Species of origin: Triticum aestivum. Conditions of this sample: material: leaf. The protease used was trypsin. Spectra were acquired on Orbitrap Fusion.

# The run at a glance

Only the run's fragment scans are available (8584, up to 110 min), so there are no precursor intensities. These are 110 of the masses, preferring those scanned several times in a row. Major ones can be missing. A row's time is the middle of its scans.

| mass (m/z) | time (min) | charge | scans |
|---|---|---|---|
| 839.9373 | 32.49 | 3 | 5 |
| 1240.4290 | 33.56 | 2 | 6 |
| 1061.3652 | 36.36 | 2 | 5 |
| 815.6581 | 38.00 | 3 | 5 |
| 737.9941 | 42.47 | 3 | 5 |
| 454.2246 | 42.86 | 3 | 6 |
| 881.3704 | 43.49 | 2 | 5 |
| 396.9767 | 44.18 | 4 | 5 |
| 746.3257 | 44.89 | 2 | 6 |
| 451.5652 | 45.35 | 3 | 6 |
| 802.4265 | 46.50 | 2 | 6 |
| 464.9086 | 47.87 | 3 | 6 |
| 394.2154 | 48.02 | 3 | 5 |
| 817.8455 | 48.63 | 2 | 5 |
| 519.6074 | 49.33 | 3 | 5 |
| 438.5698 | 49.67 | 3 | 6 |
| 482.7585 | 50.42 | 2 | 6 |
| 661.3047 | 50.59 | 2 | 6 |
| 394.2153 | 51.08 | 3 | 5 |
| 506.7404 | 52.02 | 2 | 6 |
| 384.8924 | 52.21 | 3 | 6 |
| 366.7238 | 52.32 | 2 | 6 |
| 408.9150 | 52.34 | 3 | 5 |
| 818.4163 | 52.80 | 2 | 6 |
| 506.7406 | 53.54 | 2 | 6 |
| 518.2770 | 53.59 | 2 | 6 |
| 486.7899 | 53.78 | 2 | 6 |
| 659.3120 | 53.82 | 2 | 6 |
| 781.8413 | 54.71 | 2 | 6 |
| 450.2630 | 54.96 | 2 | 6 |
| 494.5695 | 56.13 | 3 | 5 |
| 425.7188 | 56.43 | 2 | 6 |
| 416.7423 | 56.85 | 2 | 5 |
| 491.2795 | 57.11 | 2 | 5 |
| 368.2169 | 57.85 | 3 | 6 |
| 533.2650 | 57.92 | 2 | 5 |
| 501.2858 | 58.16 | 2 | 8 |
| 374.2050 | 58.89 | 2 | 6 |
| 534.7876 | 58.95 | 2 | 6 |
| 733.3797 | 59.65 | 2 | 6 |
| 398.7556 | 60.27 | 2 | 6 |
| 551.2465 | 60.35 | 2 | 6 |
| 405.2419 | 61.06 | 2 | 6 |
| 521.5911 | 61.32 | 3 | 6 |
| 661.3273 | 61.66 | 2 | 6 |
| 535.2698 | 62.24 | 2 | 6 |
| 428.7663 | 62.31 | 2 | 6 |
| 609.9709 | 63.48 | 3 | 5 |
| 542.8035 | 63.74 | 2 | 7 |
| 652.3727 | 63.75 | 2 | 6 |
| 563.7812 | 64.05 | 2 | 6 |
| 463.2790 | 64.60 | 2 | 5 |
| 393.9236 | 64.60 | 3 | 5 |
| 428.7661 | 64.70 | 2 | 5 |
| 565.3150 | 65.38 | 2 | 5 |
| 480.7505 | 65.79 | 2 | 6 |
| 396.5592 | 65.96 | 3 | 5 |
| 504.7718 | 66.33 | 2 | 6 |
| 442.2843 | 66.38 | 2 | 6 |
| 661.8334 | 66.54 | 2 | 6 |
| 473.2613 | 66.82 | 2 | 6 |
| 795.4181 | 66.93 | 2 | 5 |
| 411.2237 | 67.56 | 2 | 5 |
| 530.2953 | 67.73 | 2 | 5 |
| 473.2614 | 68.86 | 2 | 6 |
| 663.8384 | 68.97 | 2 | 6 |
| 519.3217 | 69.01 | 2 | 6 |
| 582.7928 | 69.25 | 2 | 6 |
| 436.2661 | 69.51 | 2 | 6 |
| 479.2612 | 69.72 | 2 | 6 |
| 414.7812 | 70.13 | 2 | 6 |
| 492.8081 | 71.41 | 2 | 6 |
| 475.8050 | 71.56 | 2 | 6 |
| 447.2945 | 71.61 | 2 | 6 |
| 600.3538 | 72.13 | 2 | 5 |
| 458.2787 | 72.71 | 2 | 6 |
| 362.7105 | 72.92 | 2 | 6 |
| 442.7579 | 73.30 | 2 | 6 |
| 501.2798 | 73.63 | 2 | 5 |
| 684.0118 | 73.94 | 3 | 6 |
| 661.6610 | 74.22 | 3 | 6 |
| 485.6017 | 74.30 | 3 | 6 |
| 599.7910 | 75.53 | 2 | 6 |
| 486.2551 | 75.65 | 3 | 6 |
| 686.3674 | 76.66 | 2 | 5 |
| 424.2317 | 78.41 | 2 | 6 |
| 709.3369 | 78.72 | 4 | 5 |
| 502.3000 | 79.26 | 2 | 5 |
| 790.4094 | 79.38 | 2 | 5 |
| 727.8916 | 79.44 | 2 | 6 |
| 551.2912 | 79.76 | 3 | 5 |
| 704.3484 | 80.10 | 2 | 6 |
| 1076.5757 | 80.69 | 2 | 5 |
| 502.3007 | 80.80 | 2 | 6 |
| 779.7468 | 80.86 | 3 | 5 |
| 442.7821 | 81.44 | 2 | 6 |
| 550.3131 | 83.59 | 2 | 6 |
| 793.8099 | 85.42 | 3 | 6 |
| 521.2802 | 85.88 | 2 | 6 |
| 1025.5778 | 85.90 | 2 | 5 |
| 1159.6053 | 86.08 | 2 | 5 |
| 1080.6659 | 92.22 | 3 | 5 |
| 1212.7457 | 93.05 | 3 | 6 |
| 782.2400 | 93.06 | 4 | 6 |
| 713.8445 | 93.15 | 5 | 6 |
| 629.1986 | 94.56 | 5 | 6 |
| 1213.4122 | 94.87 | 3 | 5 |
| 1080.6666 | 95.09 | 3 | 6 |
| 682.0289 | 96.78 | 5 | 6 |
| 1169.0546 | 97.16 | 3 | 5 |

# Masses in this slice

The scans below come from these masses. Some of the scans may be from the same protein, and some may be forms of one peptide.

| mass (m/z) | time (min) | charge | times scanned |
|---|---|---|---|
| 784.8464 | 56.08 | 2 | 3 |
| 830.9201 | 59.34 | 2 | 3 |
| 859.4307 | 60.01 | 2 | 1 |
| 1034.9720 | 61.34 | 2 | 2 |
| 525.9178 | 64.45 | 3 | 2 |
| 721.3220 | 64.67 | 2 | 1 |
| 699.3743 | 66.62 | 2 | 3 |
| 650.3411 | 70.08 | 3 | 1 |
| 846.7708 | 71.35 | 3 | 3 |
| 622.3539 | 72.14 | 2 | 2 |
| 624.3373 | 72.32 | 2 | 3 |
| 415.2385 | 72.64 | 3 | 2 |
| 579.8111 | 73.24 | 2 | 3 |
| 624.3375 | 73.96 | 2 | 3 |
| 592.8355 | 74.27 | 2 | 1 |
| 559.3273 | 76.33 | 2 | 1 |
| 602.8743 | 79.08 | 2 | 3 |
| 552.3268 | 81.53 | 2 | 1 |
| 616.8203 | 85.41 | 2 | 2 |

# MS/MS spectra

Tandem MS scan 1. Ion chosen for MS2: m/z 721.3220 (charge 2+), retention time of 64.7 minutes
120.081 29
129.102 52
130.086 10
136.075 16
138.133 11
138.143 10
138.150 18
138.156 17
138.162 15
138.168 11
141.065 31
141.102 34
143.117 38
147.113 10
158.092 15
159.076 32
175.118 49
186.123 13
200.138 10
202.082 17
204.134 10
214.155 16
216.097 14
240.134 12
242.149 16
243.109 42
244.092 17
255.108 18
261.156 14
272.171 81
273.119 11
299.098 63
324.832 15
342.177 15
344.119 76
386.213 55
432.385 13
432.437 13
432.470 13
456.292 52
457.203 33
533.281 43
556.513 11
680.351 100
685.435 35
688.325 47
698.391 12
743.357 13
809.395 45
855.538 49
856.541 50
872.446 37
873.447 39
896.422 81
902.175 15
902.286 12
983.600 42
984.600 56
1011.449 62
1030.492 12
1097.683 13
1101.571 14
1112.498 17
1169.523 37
Possible identities:
- GTNGTDSEFFNPR: near certain, 99%
Source protein: PsbP C-terminal domain-containing protein (LOC123152199, A0A3B6RDN9)
Fragment matches: 175.12 -> y1, 272.17 -> y2, 386.21 -> y3, 533.28 -> y4, 680.35 -> y5, 809.40 -> y6, 896.42 -> y7, 1011.45 -> y8, 1112.50 -> y9, 1169.52 -> y10, 159.08 -> b2, 273.12 -> b3, 158.09 -> y1-NH3, 141.07 -> b2-H2O, 255.11 -> b3-H2O, 120.08 -> F immonium

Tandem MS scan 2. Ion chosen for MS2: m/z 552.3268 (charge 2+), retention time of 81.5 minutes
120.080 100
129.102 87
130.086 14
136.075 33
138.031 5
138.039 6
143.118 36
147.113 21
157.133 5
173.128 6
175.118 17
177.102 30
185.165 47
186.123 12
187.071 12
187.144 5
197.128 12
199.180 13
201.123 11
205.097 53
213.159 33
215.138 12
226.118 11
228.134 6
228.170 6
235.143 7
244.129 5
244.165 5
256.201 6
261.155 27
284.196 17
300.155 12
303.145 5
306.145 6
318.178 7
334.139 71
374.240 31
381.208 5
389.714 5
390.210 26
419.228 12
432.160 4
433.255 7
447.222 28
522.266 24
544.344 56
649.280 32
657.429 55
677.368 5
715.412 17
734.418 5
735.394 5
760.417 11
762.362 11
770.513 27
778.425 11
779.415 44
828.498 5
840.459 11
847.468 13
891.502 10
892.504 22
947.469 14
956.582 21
Possible identities:
- FGEIIGILNK: near certain, 99%
Source protein: Uncharacterized protein (CFC21_093032, A0A9R1MUW8)
Fragment matches: 147.11 -> y1, 261.16 -> y2, 374.24 -> y3, 544.34 -> y5, 657.43 -> y6, 770.51 -> y7, 956.58 -> y9, 205.10 -> b2, 334.14 -> b3, 447.22 -> b4, 129.10 -> y1-H2O, 130.09 -> y1-NH3, 244.13 -> y2-NH3, 177.10 -> a2, 306.15 -> a3, 419.23 -> a4, 187.07 -> int(GE), 228.13 -> int(LN), 284.20 -> int(IIG), 300.16 -> int(GEI), 120.08 -> F immonium
Further peaks fit a co-eluting peptide: YRLPFTLLSDEGNK, charge 3, m/z 551.63; its peaks: 318.18 -> y3, 433.26 -> b3, 649.28 -> y6, 762.36 -> y7, 778.43 -> b6, 891.50 -> b7

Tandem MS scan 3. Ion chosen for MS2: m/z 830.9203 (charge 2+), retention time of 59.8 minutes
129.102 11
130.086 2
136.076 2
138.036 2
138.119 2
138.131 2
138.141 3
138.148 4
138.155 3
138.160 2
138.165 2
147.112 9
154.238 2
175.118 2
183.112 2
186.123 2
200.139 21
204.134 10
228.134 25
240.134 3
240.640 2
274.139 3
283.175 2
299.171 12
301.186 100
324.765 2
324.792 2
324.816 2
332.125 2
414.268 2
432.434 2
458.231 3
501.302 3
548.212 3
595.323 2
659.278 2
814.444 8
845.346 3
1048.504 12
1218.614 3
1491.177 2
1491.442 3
Possible identities:
- NLAGSGISM[+15.9949]GNAASIPGK: near certain, 99%
Source protein: Non-specific lipid-transfer protein (ltp9.5, Q5NE33)
Fragment matches: 147.11 -> y1, 204.13 -> y2, 301.19 -> y3, 414.27 -> y4, 501.30 -> y5, 814.44 -> y9, 1048.50 -> y11, 1218.61 -> y13, 228.13 -> b2, 299.17 -> b3, 129.10 -> y1-H2O, 130.09 -> y1-NH3, 186.12 -> y2-H2O, 283.18 -> y3-H2O, 595.32 -> b7-H2O, 200.14 -> a2

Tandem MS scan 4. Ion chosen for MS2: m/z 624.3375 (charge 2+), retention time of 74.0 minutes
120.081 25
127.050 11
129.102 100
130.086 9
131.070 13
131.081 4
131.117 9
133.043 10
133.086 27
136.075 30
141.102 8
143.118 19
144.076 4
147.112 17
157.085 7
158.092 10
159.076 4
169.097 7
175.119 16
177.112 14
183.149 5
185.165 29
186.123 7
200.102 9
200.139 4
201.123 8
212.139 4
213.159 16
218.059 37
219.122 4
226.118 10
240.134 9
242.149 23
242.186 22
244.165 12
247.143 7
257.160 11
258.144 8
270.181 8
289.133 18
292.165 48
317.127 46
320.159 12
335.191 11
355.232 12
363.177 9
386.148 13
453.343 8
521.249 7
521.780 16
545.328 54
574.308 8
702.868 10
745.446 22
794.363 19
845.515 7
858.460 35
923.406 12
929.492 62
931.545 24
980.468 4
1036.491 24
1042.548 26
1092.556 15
Possible identities:
- C[+57.0215]GVSVSIPISTK: near certain, 99%
Source protein: Non-specific lipid-transfer protein (ltp9.5, Q5NE33)
Fragment matches: 147.11 -> y1, 335.19 -> y3, 545.33 -> y5, 745.45 -> y7, 931.55 -> y9, 218.06 -> b2, 317.13 -> b3, 129.10 -> y1-H2O, 130.09 -> y1-NH3, 386.15 -> b4-H2O, 133.04 -> a1, 289.13 -> a3

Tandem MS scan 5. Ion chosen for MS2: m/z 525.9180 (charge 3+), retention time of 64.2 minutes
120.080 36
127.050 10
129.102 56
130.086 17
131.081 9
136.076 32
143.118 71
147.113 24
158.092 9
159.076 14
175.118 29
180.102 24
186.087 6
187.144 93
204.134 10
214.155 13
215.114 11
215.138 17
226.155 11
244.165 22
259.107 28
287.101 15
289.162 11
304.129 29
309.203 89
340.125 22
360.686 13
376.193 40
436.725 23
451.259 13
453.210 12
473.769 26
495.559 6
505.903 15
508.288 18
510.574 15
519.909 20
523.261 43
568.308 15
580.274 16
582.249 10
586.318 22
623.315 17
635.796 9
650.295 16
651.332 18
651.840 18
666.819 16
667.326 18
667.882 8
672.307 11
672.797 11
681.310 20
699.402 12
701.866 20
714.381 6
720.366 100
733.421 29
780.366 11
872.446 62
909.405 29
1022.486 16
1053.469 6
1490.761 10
Possible identities:
- TLDSHIEEQFSGGR: near certain, 99%
Source protein: 40S ribosomal protein S8 (CAMPLR22A2D_LOCUS2741, A0A9R1JGM9)
Fragment matches: 175.12 -> y1, 289.16 -> y3, 376.19 -> y4, 523.26 -> y5, 780.37 -> y7, 909.41 -> y8, 1022.49 -> y9, 580.27 -> y10 2+, 681.31 -> y12 2+, 215.14 -> b2, 158.09 -> y1-NH3, 215.11 -> y2-NH3, 672.31 -> y12-H2O 2+, 187.14 -> a2, 519.91 -> precursor-H2O 3+, 340.13 -> int(DSH), 453.21 -> int(LDSH), 120.08 -> F immonium

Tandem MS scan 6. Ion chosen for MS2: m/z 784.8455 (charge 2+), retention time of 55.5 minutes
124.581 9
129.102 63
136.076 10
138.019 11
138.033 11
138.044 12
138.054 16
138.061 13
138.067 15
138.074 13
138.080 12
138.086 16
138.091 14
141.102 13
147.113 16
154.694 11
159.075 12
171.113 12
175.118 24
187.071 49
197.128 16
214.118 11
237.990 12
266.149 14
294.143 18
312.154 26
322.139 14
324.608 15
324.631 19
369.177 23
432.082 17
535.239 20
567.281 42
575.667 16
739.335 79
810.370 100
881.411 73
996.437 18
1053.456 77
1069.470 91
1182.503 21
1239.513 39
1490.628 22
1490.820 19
Possible identities:
- ESLGEGDAAGDSASFR: near certain, 99%
Source protein: Photosystem II D1 processing protein PSB27-H2, chloroplastic (CFC21_073518, A0A9R1HM77)
Fragment matches: 175.12 -> y1, 567.28 -> y5, 739.34 -> y7, 810.37 -> y8, 881.41 -> y9, 996.44 -> y10, 1053.46 -> y11, 1182.50 -> y12, 1239.51 -> y13, 312.15 -> b3-H2O, 369.18 -> b4-H2O, 159.08 -> int(SA), 171.11 -> int(LG), 187.07 -> int(GE)

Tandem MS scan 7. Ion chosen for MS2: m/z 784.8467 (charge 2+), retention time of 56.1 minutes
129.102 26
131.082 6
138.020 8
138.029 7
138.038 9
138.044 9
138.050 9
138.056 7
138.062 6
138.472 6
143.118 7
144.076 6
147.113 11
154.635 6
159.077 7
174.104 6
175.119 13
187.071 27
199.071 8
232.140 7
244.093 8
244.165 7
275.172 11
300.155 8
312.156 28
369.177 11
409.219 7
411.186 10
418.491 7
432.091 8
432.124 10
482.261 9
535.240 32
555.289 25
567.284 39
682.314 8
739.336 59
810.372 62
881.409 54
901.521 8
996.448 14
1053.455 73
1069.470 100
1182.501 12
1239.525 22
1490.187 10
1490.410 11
The same precursor as scan 6. Shared peaks include that scan's y5, y7, y8, y9, y10, y11, y12 and y13.
Possible identities:
- ESLGEGDAAGDSASFR: near certain, 99%
Source protein: Photosystem II D1 processing protein PSB27-H2, chloroplastic (CFC21_073518, A0A9R1HM77)
Fragment matches: 175.12 -> y1, 409.22 -> y3, 567.28 -> y5, 682.31 -> y6, 739.34 -> y7, 810.37 -> y8, 881.41 -> y9, 996.45 -> y10, 1053.46 -> y11, 1182.50 -> y12, 1239.53 -> y13, 199.07 -> b2-H2O, 312.16 -> b3-H2O, 369.18 -> b4-H2O, 131.08 -> int(SA-CO), 159.08 -> int(SA), 187.07 -> int(GE), 244.09 -> int(GEG), 300.16 -> int(LGE)

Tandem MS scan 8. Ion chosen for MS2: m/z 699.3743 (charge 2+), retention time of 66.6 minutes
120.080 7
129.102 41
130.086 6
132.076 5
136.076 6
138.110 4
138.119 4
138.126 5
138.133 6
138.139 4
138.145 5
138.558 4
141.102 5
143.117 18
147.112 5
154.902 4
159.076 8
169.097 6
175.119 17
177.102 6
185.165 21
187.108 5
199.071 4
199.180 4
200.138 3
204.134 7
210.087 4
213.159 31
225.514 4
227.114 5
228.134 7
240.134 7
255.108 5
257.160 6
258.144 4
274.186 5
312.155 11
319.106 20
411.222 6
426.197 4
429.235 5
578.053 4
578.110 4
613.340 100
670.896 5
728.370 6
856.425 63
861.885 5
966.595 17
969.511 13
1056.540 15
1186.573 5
Possible identities:
- VLESLGADPNNIR: near certain, 99%
Source protein: Clp R domain-containing protein (CAMPLR22A2D_LOCUS2859, A0A7H4LI10)
Fragment matches: 175.12 -> y1, 613.34 -> y5, 728.37 -> y6, 856.43 -> y8, 969.51 -> y9, 1056.54 -> y10, 213.16 -> b2, 429.24 -> b4, 411.22 -> b4-H2O, 185.17 -> a2, 200.14 -> int(NI-CO), 228.13 -> int(NI), 240.13 -> int(SLG-H2O), 258.14 -> int(SLG)

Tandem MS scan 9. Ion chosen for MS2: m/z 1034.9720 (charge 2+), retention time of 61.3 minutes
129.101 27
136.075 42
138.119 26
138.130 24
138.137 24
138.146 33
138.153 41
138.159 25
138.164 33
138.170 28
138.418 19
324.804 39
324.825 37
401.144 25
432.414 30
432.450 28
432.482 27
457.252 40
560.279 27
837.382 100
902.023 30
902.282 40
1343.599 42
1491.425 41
Possible identities:
- VYYGTAASAANYGGYGGNANK: toss-up, 60%
Source protein: PsbP C-terminal domain-containing protein (LOC123152199, A0A3B6RDN9), if the peptide is right
Fragment matches: 560.28 -> y6, 837.38 -> y9, 1343.60 -> y14, 129.10 -> y1-H2O, 136.08 -> Y immonium

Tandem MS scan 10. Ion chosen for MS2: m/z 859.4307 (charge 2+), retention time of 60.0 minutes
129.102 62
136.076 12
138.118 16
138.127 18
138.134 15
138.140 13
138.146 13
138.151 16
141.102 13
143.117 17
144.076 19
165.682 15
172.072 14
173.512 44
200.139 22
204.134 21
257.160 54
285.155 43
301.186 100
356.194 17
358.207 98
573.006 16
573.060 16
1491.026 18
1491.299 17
Possible identities:
- [+57.0215]-NLAGSGISM[+15.9949]GNAASIPGK: toss-up, 40%
Source protein: Non-specific lipid-transfer protein (ltp9.5, Q5NE33), if the peptide is right
Fragment matches: 204.13 -> y2, 301.19 -> y3, 172.07 -> b1, 285.16 -> b2, 356.19 -> b3, 129.10 -> y1-H2O, 144.08 -> a1, 257.16 -> a2

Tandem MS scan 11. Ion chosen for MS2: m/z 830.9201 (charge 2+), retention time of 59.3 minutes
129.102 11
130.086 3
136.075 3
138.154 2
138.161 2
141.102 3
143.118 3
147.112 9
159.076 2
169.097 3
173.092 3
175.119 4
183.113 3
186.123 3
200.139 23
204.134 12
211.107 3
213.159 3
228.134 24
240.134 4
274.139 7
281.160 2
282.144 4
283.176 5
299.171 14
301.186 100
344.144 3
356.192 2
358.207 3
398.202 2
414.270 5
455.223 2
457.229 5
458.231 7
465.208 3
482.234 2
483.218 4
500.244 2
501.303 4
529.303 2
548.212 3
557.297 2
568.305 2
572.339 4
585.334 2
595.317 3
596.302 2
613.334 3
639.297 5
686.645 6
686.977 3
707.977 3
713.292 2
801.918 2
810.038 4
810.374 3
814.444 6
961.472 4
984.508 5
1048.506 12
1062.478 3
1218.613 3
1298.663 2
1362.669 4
The same precursor as scan 3. The peaks in common include scan 3's y1, y2, y3, y4, y5, y9, y11 and y13.
Possible identities:
- NLAGSGISM[+15.9949]GNAASIPGK: near certain, 99%
Source protein: Non-specific lipid-transfer protein (ltp9.5, Q5NE33)
Fragment matches: 147.11 -> y1, 204.13 -> y2, 301.19 -> y3, 414.27 -> y4, 501.30 -> y5, 572.34 -> y6, 814.44 -> y9, 961.47 -> y10, 1048.51 -> y11, 1218.61 -> y13, 1362.67 -> y15, 228.13 -> b2, 299.17 -> b3, 356.19 -> b4, 500.24 -> b6, 613.33 -> b7, 129.10 -> y1-H2O, 130.09 -> y1-NH3, 186.12 -> y2-H2O, 283.18 -> y3-H2O, 984.51 -> y11-CH4SO, 1298.66 -> y15-CH4SO, 211.11 -> b2-NH3, 281.16 -> b3-H2O, 282.14 -> b3-NH3, 482.23 -> b6-H2O, 483.22 -> b6-NH3, 595.32 -> b7-H2O, 596.30 -> b7-NH3, 200.14 -> a2, 585.33 -> a7, 159.08 -> int(AS)

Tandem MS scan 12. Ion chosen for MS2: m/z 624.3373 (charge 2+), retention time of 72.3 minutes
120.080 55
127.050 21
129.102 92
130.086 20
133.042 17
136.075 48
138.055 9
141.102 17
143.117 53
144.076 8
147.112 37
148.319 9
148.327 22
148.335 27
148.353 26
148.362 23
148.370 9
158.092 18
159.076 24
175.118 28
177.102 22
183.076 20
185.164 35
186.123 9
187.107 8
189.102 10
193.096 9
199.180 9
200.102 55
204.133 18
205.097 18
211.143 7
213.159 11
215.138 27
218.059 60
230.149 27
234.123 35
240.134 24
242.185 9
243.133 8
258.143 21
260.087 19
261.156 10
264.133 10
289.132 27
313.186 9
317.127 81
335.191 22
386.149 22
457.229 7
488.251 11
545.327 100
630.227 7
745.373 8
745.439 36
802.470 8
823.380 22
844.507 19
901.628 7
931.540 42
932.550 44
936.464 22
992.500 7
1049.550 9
Same precursor as scan 4, but 2 min earlier. Shared peaks include scan 4's b2, b3, y1, y3, y5, y7 and y9.
Possible identities:
- C[+57.0215]GVSVSIPISTK: near certain, 99%
Source protein: Non-specific lipid-transfer protein (ltp9.5, Q5NE33)
Fragment matches: 147.11 -> y1, 335.19 -> y3, 545.33 -> y5, 745.44 -> y7, 844.51 -> y8, 931.54 -> y9, 218.06 -> b2, 317.13 -> b3, 129.10 -> y1-H2O, 130.09 -> y1-NH3, 230.15 -> y2-H2O, 386.15 -> b4-H2O, 133.04 -> a1, 289.13 -> a3, 932.55 -> y9 13C

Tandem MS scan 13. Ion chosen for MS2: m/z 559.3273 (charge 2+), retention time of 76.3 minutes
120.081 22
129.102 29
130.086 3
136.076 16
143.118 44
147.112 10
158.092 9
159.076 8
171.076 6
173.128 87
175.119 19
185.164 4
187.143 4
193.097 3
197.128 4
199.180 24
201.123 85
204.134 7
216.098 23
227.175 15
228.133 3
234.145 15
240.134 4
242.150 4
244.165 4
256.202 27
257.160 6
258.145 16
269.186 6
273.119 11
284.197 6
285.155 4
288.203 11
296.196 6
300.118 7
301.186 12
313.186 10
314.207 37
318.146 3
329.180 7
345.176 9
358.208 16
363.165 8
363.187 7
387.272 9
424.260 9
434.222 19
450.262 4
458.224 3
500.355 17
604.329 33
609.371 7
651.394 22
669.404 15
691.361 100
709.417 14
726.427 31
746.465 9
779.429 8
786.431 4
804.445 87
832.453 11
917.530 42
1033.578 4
Possible identities:
- SLILSGLAESK: near certain, 99%
Source protein: peptidylprolyl isomerase (LOC123165340, A0A3B6TRW7)
Fragment matches: 147.11 -> y1, 234.15 -> y2, 363.19 -> y3, 434.22 -> y4, 604.33 -> y6, 691.36 -> y7, 804.45 -> y8, 917.53 -> y9, 201.12 -> b2, 314.21 -> b3, 129.10 -> y1-H2O, 130.09 -> y1-NH3, 345.18 -> y3-H2O, 786.43 -> y8-H2O, 450.26 -> y9-H2O 2+, 296.20 -> b3-H2O, 173.13 -> a2, 199.18 -> int(LI-CO), 227.18 -> int(LI), 240.13 -> int(LSG-H2O), 242.15 -> int(GLA), 258.15 -> int(LSG), 329.18 -> int(SGLA)

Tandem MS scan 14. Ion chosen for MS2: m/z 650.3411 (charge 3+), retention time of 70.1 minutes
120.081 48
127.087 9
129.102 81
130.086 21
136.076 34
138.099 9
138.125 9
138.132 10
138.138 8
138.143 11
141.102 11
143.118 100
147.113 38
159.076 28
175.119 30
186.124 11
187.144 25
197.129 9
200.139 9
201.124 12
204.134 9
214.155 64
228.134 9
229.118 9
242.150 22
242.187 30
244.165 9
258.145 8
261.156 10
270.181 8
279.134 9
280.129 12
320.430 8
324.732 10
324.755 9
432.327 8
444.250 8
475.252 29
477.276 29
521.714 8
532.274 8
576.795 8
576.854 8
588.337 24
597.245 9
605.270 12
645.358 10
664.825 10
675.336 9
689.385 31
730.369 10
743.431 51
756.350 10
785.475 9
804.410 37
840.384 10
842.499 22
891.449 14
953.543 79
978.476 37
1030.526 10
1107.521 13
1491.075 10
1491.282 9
Possible identities:
- GKTITLEVESSDTIDNVK: near certain, 99%
Source protein: Ubiquitin (P69326)
Fragment matches: 147.11 -> y1, 475.25 -> y4, 588.34 -> y5, 689.39 -> y6, 804.41 -> y7, 891.45 -> y8, 978.48 -> y9, 1107.52 -> y10, 186.12 -> b2, 743.43 -> b7, 842.50 -> b8, 129.10 -> y1-H2O, 130.09 -> y1-NH3, 242.15 -> b5-H2O 2+

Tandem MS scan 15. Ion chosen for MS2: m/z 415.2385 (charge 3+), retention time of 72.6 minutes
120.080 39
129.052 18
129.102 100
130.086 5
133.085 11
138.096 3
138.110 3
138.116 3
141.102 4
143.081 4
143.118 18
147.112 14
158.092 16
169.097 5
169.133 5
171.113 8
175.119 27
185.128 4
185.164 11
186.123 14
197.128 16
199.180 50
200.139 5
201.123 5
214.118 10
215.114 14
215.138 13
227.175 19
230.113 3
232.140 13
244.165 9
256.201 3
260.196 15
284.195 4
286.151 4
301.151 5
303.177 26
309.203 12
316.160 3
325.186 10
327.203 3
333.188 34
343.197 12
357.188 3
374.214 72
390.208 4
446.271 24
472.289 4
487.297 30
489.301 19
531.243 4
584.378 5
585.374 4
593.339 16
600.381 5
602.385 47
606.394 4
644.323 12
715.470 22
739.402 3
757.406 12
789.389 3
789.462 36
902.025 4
Possible identities:
- GKDITELLAAGR: near certain, 99%
Source protein: 60S acidic ribosomal protein P2A (CAMPLR22A2D_LOCUS2926, A0A9R1JGA5)
Fragment matches: 175.12 -> y1, 232.14 -> y2, 303.18 -> y3, 374.21 -> y4, 487.30 -> y5, 600.38 -> y6, 186.12 -> b2, 301.15 -> b3, 644.32 -> b6, 757.41 -> b7, 158.09 -> y1-NH3, 215.11 -> y2-NH3, 286.15 -> y3-NH3, 357.19 -> y4-NH3, 169.10 -> b2-NH3, 739.40 -> b7-H2O

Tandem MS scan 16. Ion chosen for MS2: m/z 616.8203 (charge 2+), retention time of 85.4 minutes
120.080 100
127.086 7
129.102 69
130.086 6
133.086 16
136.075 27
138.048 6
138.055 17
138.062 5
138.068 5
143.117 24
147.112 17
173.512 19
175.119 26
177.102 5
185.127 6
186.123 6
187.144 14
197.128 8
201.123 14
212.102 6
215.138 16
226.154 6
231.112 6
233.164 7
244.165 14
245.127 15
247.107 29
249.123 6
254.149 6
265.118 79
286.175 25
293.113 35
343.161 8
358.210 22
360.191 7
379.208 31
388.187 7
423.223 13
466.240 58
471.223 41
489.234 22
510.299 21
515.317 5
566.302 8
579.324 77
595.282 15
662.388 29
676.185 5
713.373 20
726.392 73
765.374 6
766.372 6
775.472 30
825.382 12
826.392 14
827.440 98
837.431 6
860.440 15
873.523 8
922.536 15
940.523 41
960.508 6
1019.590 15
Possible identities:
- EYLTFLSGFR: near certain, 99%
Source protein: PsbP C-terminal domain-containing protein (LOC123152199, A0A3B6RDN9)
Fragment matches: 175.12 -> y1, 379.21 -> y3, 466.24 -> y4, 579.32 -> y5, 726.39 -> y6, 827.44 -> y7, 940.52 -> y8, 293.11 -> b2, 388.19 -> b3-H2O, 489.23 -> b4-H2O, 265.12 -> a2, 187.14 -> int(LT-CO), 197.13 -> int(LT-H2O), 201.12 -> int(LS), 215.14 -> int(LT), 231.11 -> int(TF-H2O), 249.12 -> int(TF), 120.08 -> F immonium, 136.08 -> Y immonium

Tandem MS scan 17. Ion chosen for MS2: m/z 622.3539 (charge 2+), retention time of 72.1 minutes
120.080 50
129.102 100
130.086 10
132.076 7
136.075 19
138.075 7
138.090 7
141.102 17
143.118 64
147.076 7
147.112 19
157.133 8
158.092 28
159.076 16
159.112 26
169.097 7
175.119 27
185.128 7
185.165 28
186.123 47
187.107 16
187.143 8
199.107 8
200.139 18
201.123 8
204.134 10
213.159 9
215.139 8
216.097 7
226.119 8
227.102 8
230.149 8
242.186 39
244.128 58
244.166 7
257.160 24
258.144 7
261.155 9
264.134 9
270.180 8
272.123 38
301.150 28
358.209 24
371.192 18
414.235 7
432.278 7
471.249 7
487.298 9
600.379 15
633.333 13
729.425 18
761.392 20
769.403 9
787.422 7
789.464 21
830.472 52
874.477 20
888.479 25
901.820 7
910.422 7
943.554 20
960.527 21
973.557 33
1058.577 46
Same neutral mass as scan 15, at another charge. Recurring here: scan 15's b2, b3, y1, y5 and y6.
Possible identities:
- GKDITELLAAGR: near certain, 99%
Source protein: 60S acidic ribosomal protein P2A (CAMPLR22A2D_LOCUS2926, A0A9R1JGA5)
Fragment matches: 175.12 -> y1, 487.30 -> y5, 600.38 -> y6, 729.43 -> y7, 830.47 -> y8, 943.55 -> y9, 1058.58 -> y10, 186.12 -> b2, 301.15 -> b3, 414.24 -> b4, 158.09 -> y1-NH3, 169.10 -> b2-NH3

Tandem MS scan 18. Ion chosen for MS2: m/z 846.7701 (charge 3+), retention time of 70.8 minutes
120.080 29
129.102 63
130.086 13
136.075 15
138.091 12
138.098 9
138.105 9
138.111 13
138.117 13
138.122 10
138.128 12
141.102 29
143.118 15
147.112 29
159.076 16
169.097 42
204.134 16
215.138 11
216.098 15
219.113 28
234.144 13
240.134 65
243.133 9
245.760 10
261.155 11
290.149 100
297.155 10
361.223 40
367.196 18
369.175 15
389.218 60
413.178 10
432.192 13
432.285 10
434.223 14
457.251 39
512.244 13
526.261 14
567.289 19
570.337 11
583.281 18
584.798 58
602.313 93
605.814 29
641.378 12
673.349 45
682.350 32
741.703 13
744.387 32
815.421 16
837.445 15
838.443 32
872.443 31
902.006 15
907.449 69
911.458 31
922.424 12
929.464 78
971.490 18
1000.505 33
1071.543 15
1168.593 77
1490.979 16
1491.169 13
Possible identities:
- FAAVPSGGGGVAVSAAAPAAGGAAAPAAESK: near certain, 99%
Source protein: 60S acidic ribosomal protein P2A (CAMPLR22A2D_LOCUS2926, A0A9R1JGA5)
Fragment matches: 147.11 -> y1, 234.14 -> y2, 434.22 -> y4, 602.31 -> y6, 673.35 -> y7, 744.39 -> y8, 815.42 -> y9, 872.44 -> y10, 929.46 -> y11, 1000.51 -> y12, 1071.54 -> y13, 1168.59 -> y14, 584.80 -> y14 2+, 219.11 -> b2, 290.15 -> b3, 389.22 -> b4, 971.49 -> b12, 129.10 -> y1-H2O, 130.09 -> y1-NH3, 911.46 -> y11-H2O, 682.35 -> y17-H2O 2+, 361.22 -> a4, 141.10 -> int(AP-CO), 159.08 -> int(SA), 169.10 -> int(AP), 240.13 -> int(AAP), 297.16 -> int(PAAG), 369.18 -> int(PAAE), 413.18 -> int(PSGGGG), 120.08 -> F immonium

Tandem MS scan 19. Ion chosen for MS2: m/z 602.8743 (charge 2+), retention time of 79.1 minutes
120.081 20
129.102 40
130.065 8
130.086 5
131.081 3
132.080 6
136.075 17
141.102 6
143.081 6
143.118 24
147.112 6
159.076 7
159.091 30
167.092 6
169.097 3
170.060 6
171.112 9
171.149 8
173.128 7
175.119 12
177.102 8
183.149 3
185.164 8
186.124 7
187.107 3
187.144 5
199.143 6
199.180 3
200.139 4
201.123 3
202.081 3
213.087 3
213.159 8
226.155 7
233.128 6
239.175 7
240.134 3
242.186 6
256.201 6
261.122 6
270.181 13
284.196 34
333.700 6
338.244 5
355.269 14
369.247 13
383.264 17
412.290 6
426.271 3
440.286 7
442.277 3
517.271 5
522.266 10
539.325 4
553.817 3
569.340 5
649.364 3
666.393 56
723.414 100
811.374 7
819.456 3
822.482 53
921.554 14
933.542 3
Possible identities:
- LGIVVGPPPSLR: near certain, 99%
Source protein: Large ribosomal subunit protein uL29c (CFC21_093801, A0A9R1MVR7)
Fragment matches: 175.12 -> y1, 569.34 -> y5, 666.39 -> y6, 333.70 -> y6 2+, 723.41 -> y7, 822.48 -> y8, 921.55 -> y9, 171.11 -> b2, 284.20 -> b3, 383.26 -> b4, 649.36 -> y6-NH3, 143.12 -> a2, 256.20 -> a3, 355.27 -> a4, 171.15 -> int(VV-CO), 173.13 -> int(SL-CO), 185.16 -> int(IV-CO), 199.14 -> int(VV), 201.12 -> int(SL), 213.16 -> int(IV), 270.18 -> int(GIV), 369.25 -> int(GIVV)

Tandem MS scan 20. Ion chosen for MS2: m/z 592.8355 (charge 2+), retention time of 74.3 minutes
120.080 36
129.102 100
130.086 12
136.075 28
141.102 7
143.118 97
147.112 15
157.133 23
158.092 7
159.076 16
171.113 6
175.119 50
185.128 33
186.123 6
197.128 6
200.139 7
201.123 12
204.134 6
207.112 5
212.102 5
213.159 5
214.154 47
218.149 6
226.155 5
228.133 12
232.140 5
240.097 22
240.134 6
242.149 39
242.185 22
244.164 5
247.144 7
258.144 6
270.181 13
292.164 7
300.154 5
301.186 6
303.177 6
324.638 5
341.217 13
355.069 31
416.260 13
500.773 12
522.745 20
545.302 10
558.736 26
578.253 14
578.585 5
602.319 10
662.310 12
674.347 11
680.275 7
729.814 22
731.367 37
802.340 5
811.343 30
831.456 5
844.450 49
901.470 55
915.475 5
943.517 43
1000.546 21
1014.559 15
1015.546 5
Possible identities:
- [+57.0215]-LAVGLEELQR: toss-up, 40%
- LAVGLE[+57.0215]ELQR: long shot, 20%
- LAVGLEE[+57.0215]LQR: long shot, 10%
Source protein: peptidylprolyl isomerase (LOC123165340, A0A3B6TRW7), if the peptide is right
Fragment matches for the leading candidate: 175.12 -> y1, 303.18 -> y2, 416.26 -> y3, 545.30 -> y4, 674.35 -> y5, 844.45 -> y7, 943.52 -> y8, 1014.56 -> y9, 171.11 -> b1, 242.15 -> b2, 341.22 -> b3, 158.09 -> y1-NH3, 143.12 -> a1, 214.15 -> a2, 228.13 -> int(AVG), 270.18 -> int(VGL), 300.15 -> int(GLE)

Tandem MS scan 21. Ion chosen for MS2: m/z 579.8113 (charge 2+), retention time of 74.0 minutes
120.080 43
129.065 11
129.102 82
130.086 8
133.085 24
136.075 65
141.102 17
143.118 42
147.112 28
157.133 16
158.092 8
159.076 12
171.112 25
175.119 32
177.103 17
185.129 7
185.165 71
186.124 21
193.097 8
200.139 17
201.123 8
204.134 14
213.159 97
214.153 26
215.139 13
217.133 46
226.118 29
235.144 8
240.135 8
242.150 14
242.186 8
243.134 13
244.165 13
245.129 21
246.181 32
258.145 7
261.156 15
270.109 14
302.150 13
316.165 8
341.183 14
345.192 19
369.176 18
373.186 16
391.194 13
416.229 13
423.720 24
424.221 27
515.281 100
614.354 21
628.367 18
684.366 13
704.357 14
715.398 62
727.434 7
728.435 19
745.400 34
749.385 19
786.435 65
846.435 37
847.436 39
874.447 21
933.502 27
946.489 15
Possible identities:
- AGPFASLPGDVK: near certain, 99%
Source protein: Photosystem II D1 processing protein PSB27-H2, chloroplastic (CFC21_073518, A0A9R1HM77)
Fragment matches: 147.11 -> y1, 246.18 -> y2, 515.28 -> y5, 628.37 -> y6, 715.40 -> y7, 786.44 -> y8, 933.50 -> y9, 129.07 -> b2, 226.12 -> b3, 373.19 -> b4, 129.10 -> y1-H2O, 130.09 -> y1-NH3, 345.19 -> a4, 270.11 -> int(PGD), 302.15 -> int(GPF), 316.17 -> int(PFA), 369.18 -> int(PGDV), 120.08 -> F immonium

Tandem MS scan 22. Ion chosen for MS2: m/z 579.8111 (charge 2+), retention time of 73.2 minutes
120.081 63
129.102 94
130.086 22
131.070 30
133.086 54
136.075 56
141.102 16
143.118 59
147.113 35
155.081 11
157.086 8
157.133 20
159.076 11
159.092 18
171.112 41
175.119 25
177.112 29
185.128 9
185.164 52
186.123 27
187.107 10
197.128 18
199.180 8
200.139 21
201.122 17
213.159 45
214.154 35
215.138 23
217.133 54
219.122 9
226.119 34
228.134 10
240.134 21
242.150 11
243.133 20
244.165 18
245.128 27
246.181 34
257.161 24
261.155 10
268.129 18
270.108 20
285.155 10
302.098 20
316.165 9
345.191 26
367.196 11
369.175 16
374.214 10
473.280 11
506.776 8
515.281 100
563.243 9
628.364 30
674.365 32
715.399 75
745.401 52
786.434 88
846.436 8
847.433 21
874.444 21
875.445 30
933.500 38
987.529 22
The same precursor as scan 21. Shared peaks include scan 21's b3, y1, y2, y5, y6, y7, y8 and y9.
Possible identities:
- AGPFASLPGDVK: near certain, 99%
Source protein: Photosystem II D1 processing protein PSB27-H2, chloroplastic (CFC21_073518, A0A9R1HM77)
Fragment matches: 147.11 -> y1, 246.18 -> y2, 515.28 -> y5, 628.36 -> y6, 715.40 -> y7, 786.43 -> y8, 933.50 -> y9, 226.12 -> b3, 129.10 -> y1-H2O, 130.09 -> y1-NH3, 506.78 -> y10-H2O 2+, 270.11 -> int(PGD), 316.17 -> int(PFA), 369.18 -> int(PGDV), 120.08 -> F immonium

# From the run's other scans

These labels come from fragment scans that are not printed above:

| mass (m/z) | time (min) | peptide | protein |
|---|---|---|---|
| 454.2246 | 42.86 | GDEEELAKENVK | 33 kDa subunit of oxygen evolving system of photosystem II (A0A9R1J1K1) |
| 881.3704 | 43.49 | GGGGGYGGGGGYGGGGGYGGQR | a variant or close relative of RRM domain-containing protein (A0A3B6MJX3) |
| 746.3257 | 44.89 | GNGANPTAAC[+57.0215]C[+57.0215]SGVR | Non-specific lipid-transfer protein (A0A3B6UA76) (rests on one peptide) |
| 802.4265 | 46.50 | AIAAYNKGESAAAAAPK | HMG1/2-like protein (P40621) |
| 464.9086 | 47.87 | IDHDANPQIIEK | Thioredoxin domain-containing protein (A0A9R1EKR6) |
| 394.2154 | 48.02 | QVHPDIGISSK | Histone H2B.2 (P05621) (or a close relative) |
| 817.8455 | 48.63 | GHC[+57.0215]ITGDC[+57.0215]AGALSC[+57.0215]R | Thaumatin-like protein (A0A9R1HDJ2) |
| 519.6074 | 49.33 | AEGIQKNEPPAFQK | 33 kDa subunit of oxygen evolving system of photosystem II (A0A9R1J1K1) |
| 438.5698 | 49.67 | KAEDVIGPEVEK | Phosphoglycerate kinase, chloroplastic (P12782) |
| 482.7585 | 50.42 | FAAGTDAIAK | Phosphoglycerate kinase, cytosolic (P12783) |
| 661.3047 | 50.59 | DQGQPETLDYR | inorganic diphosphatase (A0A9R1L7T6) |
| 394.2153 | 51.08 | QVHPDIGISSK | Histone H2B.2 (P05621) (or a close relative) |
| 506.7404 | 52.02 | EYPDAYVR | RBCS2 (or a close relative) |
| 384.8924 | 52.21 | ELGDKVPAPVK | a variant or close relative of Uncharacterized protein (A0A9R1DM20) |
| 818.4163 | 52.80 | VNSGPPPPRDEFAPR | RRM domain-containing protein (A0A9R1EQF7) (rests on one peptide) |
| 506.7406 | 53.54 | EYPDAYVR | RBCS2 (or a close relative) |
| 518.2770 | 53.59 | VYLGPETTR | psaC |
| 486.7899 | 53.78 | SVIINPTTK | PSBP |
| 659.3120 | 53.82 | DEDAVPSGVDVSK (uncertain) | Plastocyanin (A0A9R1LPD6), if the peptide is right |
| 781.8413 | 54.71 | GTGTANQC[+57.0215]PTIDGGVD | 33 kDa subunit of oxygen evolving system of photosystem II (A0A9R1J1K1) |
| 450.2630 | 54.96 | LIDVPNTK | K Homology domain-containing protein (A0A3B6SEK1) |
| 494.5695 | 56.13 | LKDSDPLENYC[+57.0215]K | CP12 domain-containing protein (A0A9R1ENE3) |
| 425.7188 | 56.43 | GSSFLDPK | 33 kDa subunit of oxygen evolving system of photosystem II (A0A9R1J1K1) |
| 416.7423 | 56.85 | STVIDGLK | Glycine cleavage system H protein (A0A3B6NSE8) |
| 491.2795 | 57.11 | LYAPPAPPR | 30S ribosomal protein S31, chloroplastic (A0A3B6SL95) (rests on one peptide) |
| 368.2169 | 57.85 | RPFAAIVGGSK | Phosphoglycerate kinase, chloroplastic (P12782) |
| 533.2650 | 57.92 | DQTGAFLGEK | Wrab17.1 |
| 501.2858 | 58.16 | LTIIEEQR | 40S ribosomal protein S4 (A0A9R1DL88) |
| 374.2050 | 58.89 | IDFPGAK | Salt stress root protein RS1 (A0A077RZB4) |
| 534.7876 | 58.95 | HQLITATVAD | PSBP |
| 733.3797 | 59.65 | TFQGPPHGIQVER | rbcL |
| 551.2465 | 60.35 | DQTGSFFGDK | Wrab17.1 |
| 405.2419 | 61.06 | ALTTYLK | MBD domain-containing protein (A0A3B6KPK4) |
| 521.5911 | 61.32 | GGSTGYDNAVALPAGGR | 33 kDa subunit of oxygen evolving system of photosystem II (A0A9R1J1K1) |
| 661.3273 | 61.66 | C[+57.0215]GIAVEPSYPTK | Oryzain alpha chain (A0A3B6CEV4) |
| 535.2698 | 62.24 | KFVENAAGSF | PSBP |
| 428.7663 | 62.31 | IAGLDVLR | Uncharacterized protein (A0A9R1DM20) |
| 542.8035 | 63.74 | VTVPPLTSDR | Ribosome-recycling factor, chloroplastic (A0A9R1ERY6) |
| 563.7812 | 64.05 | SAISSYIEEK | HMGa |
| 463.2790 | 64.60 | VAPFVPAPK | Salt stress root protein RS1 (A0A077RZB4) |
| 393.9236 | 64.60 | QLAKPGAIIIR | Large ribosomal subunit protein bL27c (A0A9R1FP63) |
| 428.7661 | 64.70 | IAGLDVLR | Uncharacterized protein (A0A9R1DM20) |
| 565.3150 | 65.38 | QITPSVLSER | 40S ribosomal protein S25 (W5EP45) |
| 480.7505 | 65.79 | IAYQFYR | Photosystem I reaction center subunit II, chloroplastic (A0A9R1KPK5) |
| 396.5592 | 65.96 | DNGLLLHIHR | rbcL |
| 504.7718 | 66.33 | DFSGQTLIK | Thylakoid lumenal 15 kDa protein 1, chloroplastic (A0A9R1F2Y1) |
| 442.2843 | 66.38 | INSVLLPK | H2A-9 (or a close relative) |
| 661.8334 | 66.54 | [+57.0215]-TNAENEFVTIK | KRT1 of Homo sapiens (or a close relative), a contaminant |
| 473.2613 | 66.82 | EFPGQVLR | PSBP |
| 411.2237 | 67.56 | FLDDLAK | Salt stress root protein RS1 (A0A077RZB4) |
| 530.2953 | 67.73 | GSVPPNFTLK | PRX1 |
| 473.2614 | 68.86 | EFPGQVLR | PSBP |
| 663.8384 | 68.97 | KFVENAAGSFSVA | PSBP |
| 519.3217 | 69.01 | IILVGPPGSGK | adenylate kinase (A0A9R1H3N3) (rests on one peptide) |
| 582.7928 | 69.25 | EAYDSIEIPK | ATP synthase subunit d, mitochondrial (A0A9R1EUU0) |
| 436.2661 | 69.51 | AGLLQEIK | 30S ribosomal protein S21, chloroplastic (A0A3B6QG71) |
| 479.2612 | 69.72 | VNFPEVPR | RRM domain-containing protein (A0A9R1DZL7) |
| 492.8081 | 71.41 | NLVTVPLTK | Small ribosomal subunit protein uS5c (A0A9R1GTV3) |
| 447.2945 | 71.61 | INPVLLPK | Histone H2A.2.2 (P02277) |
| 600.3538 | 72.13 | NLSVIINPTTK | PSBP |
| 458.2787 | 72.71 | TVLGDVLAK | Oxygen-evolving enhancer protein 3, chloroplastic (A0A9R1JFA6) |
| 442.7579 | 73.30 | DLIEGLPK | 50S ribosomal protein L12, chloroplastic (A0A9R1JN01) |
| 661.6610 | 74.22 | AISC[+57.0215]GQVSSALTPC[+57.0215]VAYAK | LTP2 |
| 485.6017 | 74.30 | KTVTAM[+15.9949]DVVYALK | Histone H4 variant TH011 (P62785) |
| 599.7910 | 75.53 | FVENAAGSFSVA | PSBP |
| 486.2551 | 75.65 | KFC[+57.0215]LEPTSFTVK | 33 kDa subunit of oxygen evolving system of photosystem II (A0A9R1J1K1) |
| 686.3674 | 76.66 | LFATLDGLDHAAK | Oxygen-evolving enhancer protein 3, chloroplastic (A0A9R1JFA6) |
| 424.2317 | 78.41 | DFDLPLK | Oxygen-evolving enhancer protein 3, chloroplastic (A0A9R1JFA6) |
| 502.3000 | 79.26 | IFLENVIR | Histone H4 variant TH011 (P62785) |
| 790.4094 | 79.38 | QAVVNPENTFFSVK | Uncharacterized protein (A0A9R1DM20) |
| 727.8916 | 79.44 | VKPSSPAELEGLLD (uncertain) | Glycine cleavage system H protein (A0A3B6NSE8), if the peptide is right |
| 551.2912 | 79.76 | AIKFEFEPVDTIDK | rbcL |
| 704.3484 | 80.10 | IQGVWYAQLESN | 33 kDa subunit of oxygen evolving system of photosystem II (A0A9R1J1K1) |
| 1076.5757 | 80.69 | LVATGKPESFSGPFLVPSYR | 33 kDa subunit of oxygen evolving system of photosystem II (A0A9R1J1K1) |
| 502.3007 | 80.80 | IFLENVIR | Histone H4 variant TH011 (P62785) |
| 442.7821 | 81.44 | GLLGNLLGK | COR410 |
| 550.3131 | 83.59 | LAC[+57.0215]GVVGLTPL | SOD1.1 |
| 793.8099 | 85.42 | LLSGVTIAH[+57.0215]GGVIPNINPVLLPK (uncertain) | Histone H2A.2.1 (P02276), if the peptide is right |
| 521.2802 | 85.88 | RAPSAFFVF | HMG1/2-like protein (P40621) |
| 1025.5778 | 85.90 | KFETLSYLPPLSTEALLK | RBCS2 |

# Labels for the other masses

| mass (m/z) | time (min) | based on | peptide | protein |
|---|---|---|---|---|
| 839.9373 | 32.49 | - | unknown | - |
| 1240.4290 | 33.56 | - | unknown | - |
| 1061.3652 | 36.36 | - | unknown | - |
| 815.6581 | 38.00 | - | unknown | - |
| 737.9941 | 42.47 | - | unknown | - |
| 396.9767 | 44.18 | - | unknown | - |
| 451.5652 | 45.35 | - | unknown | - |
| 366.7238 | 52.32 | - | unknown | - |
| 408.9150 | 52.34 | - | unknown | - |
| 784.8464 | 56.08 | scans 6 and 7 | ESLGEGDAAGDSASFR | Photosystem II D1 processing protein PSB27-H2, chloroplastic (A0A9R1HM77) |
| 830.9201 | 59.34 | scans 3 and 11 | NLAGSGISM[+15.9949]GNAASIPGK | ltp9.5 |
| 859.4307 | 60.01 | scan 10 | [+57.0215]-NLAGSGISM[+15.9949]GNAASIPGK (only a guess) | ltp9.5, if the peptide is right |
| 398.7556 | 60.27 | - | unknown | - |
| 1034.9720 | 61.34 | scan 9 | VYYGTAASAANYGGYGGNANK (uncertain) | PsbP C-terminal domain-containing protein (A0A3B6RDN9), if the peptide is right |
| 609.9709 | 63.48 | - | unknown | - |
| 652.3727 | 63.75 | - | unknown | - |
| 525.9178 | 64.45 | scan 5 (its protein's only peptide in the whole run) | TLDSHIEEQFSGGR | 40S ribosomal protein S8 (A0A9R1JGM9) (rests on one peptide) |
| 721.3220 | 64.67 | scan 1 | GTNGTDSEFFNPR | PsbP C-terminal domain-containing protein (A0A3B6RDN9) |
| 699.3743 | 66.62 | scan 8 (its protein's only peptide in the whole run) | VLESLGADPNNIR | Clp R domain-containing protein (A0A7H4LI10) (rests on one peptide) |
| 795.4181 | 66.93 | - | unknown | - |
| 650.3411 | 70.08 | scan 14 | GKTITLEVESSDTIDNVK | Ubiquitin (P69326) |
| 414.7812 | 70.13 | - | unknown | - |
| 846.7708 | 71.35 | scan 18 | FAAVPSGGGGVAVSAAAPAAGGAAAPAAESK | 60S acidic ribosomal protein P2A (A0A9R1JGA5) |
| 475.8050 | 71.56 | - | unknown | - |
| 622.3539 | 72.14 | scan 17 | GKDITELLAAGR | 60S acidic ribosomal protein P2A (A0A9R1JGA5) |
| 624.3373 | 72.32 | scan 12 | C[+57.0215]GVSVSIPISTK | ltp9.5 |
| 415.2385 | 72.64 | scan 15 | GKDITELLAAGR | 60S acidic ribosomal protein P2A (A0A9R1JGA5) |
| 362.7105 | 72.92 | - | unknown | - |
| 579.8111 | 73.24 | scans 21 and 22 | AGPFASLPGDVK | Photosystem II D1 processing protein PSB27-H2, chloroplastic (A0A9R1HM77) |
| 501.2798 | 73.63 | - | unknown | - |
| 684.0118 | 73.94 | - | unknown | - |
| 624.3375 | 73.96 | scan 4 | C[+57.0215]GVSVSIPISTK | ltp9.5 |
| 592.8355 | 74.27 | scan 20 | [+57.0215]-LAVGLEELQR (only a guess) | peptidylprolyl isomerase (A0A3B6TRW7), if the peptide is right |
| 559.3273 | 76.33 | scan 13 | SLILSGLAESK | peptidylprolyl isomerase (A0A3B6TRW7) |
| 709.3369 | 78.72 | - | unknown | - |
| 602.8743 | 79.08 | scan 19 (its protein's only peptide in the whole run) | LGIVVGPPPSLR | Large ribosomal subunit protein uL29c (A0A9R1MVR7) (rests on one peptide) |
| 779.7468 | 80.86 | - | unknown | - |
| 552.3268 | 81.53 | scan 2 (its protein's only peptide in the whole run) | FGEIIGILNK | Uncharacterized protein (A0A9R1MUW8) (rests on one peptide) |
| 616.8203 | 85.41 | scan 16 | EYLTFLSGFR | PsbP C-terminal domain-containing protein (A0A3B6RDN9) |
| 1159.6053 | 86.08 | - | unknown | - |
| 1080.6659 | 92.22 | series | probably an ethoxylated polymer, one of a series with steps of C2H4O | - |
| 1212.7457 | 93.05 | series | probably an ethoxylated polymer, one of a series with steps of C2H4O | - |
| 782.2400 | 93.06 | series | probably an ethoxylated polymer, one of a series with steps of C2H4O | - |
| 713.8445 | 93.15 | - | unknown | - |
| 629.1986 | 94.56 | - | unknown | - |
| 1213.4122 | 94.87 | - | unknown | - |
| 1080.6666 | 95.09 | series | probably an ethoxylated polymer, one of a series with steps of C2H4O | - |
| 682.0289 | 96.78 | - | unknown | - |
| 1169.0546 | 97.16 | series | probably an ethoxylated polymer, one of a series with steps of C2H4O | - |

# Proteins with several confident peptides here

- Scans 1 and 16: 2 peptides of PsbP C-terminal domain-containing protein (LOC123152199, A0A3B6RDN9). These scans cover residues 115-127 and 133-142 of its 242 residues. Scan 9 may belong here too.
- Scans 3, 4, 11 and 12: 2 peptides of Non-specific lipid-transfer protein (ltp9.5, Q5NE33). These scans cover residues 79-108 of its 115 residues. Scan 10 may belong here too.
- Scans 6, 7, 21 and 22: 2 peptides of Photosystem II D1 processing protein PSB27-H2, chloroplastic (CFC21_073518, A0A9R1HM77). These scans cover residues 121-136 and 182-193 of its 207 residues.
- Scans 15, 17 and 18: 2 peptides of 60S acidic ribosomal protein P2A (CAMPLR22A2D_LOCUS2926, A0A9R1JGA5). These scans cover residues 48-59 and 62-92 of its 113 residues.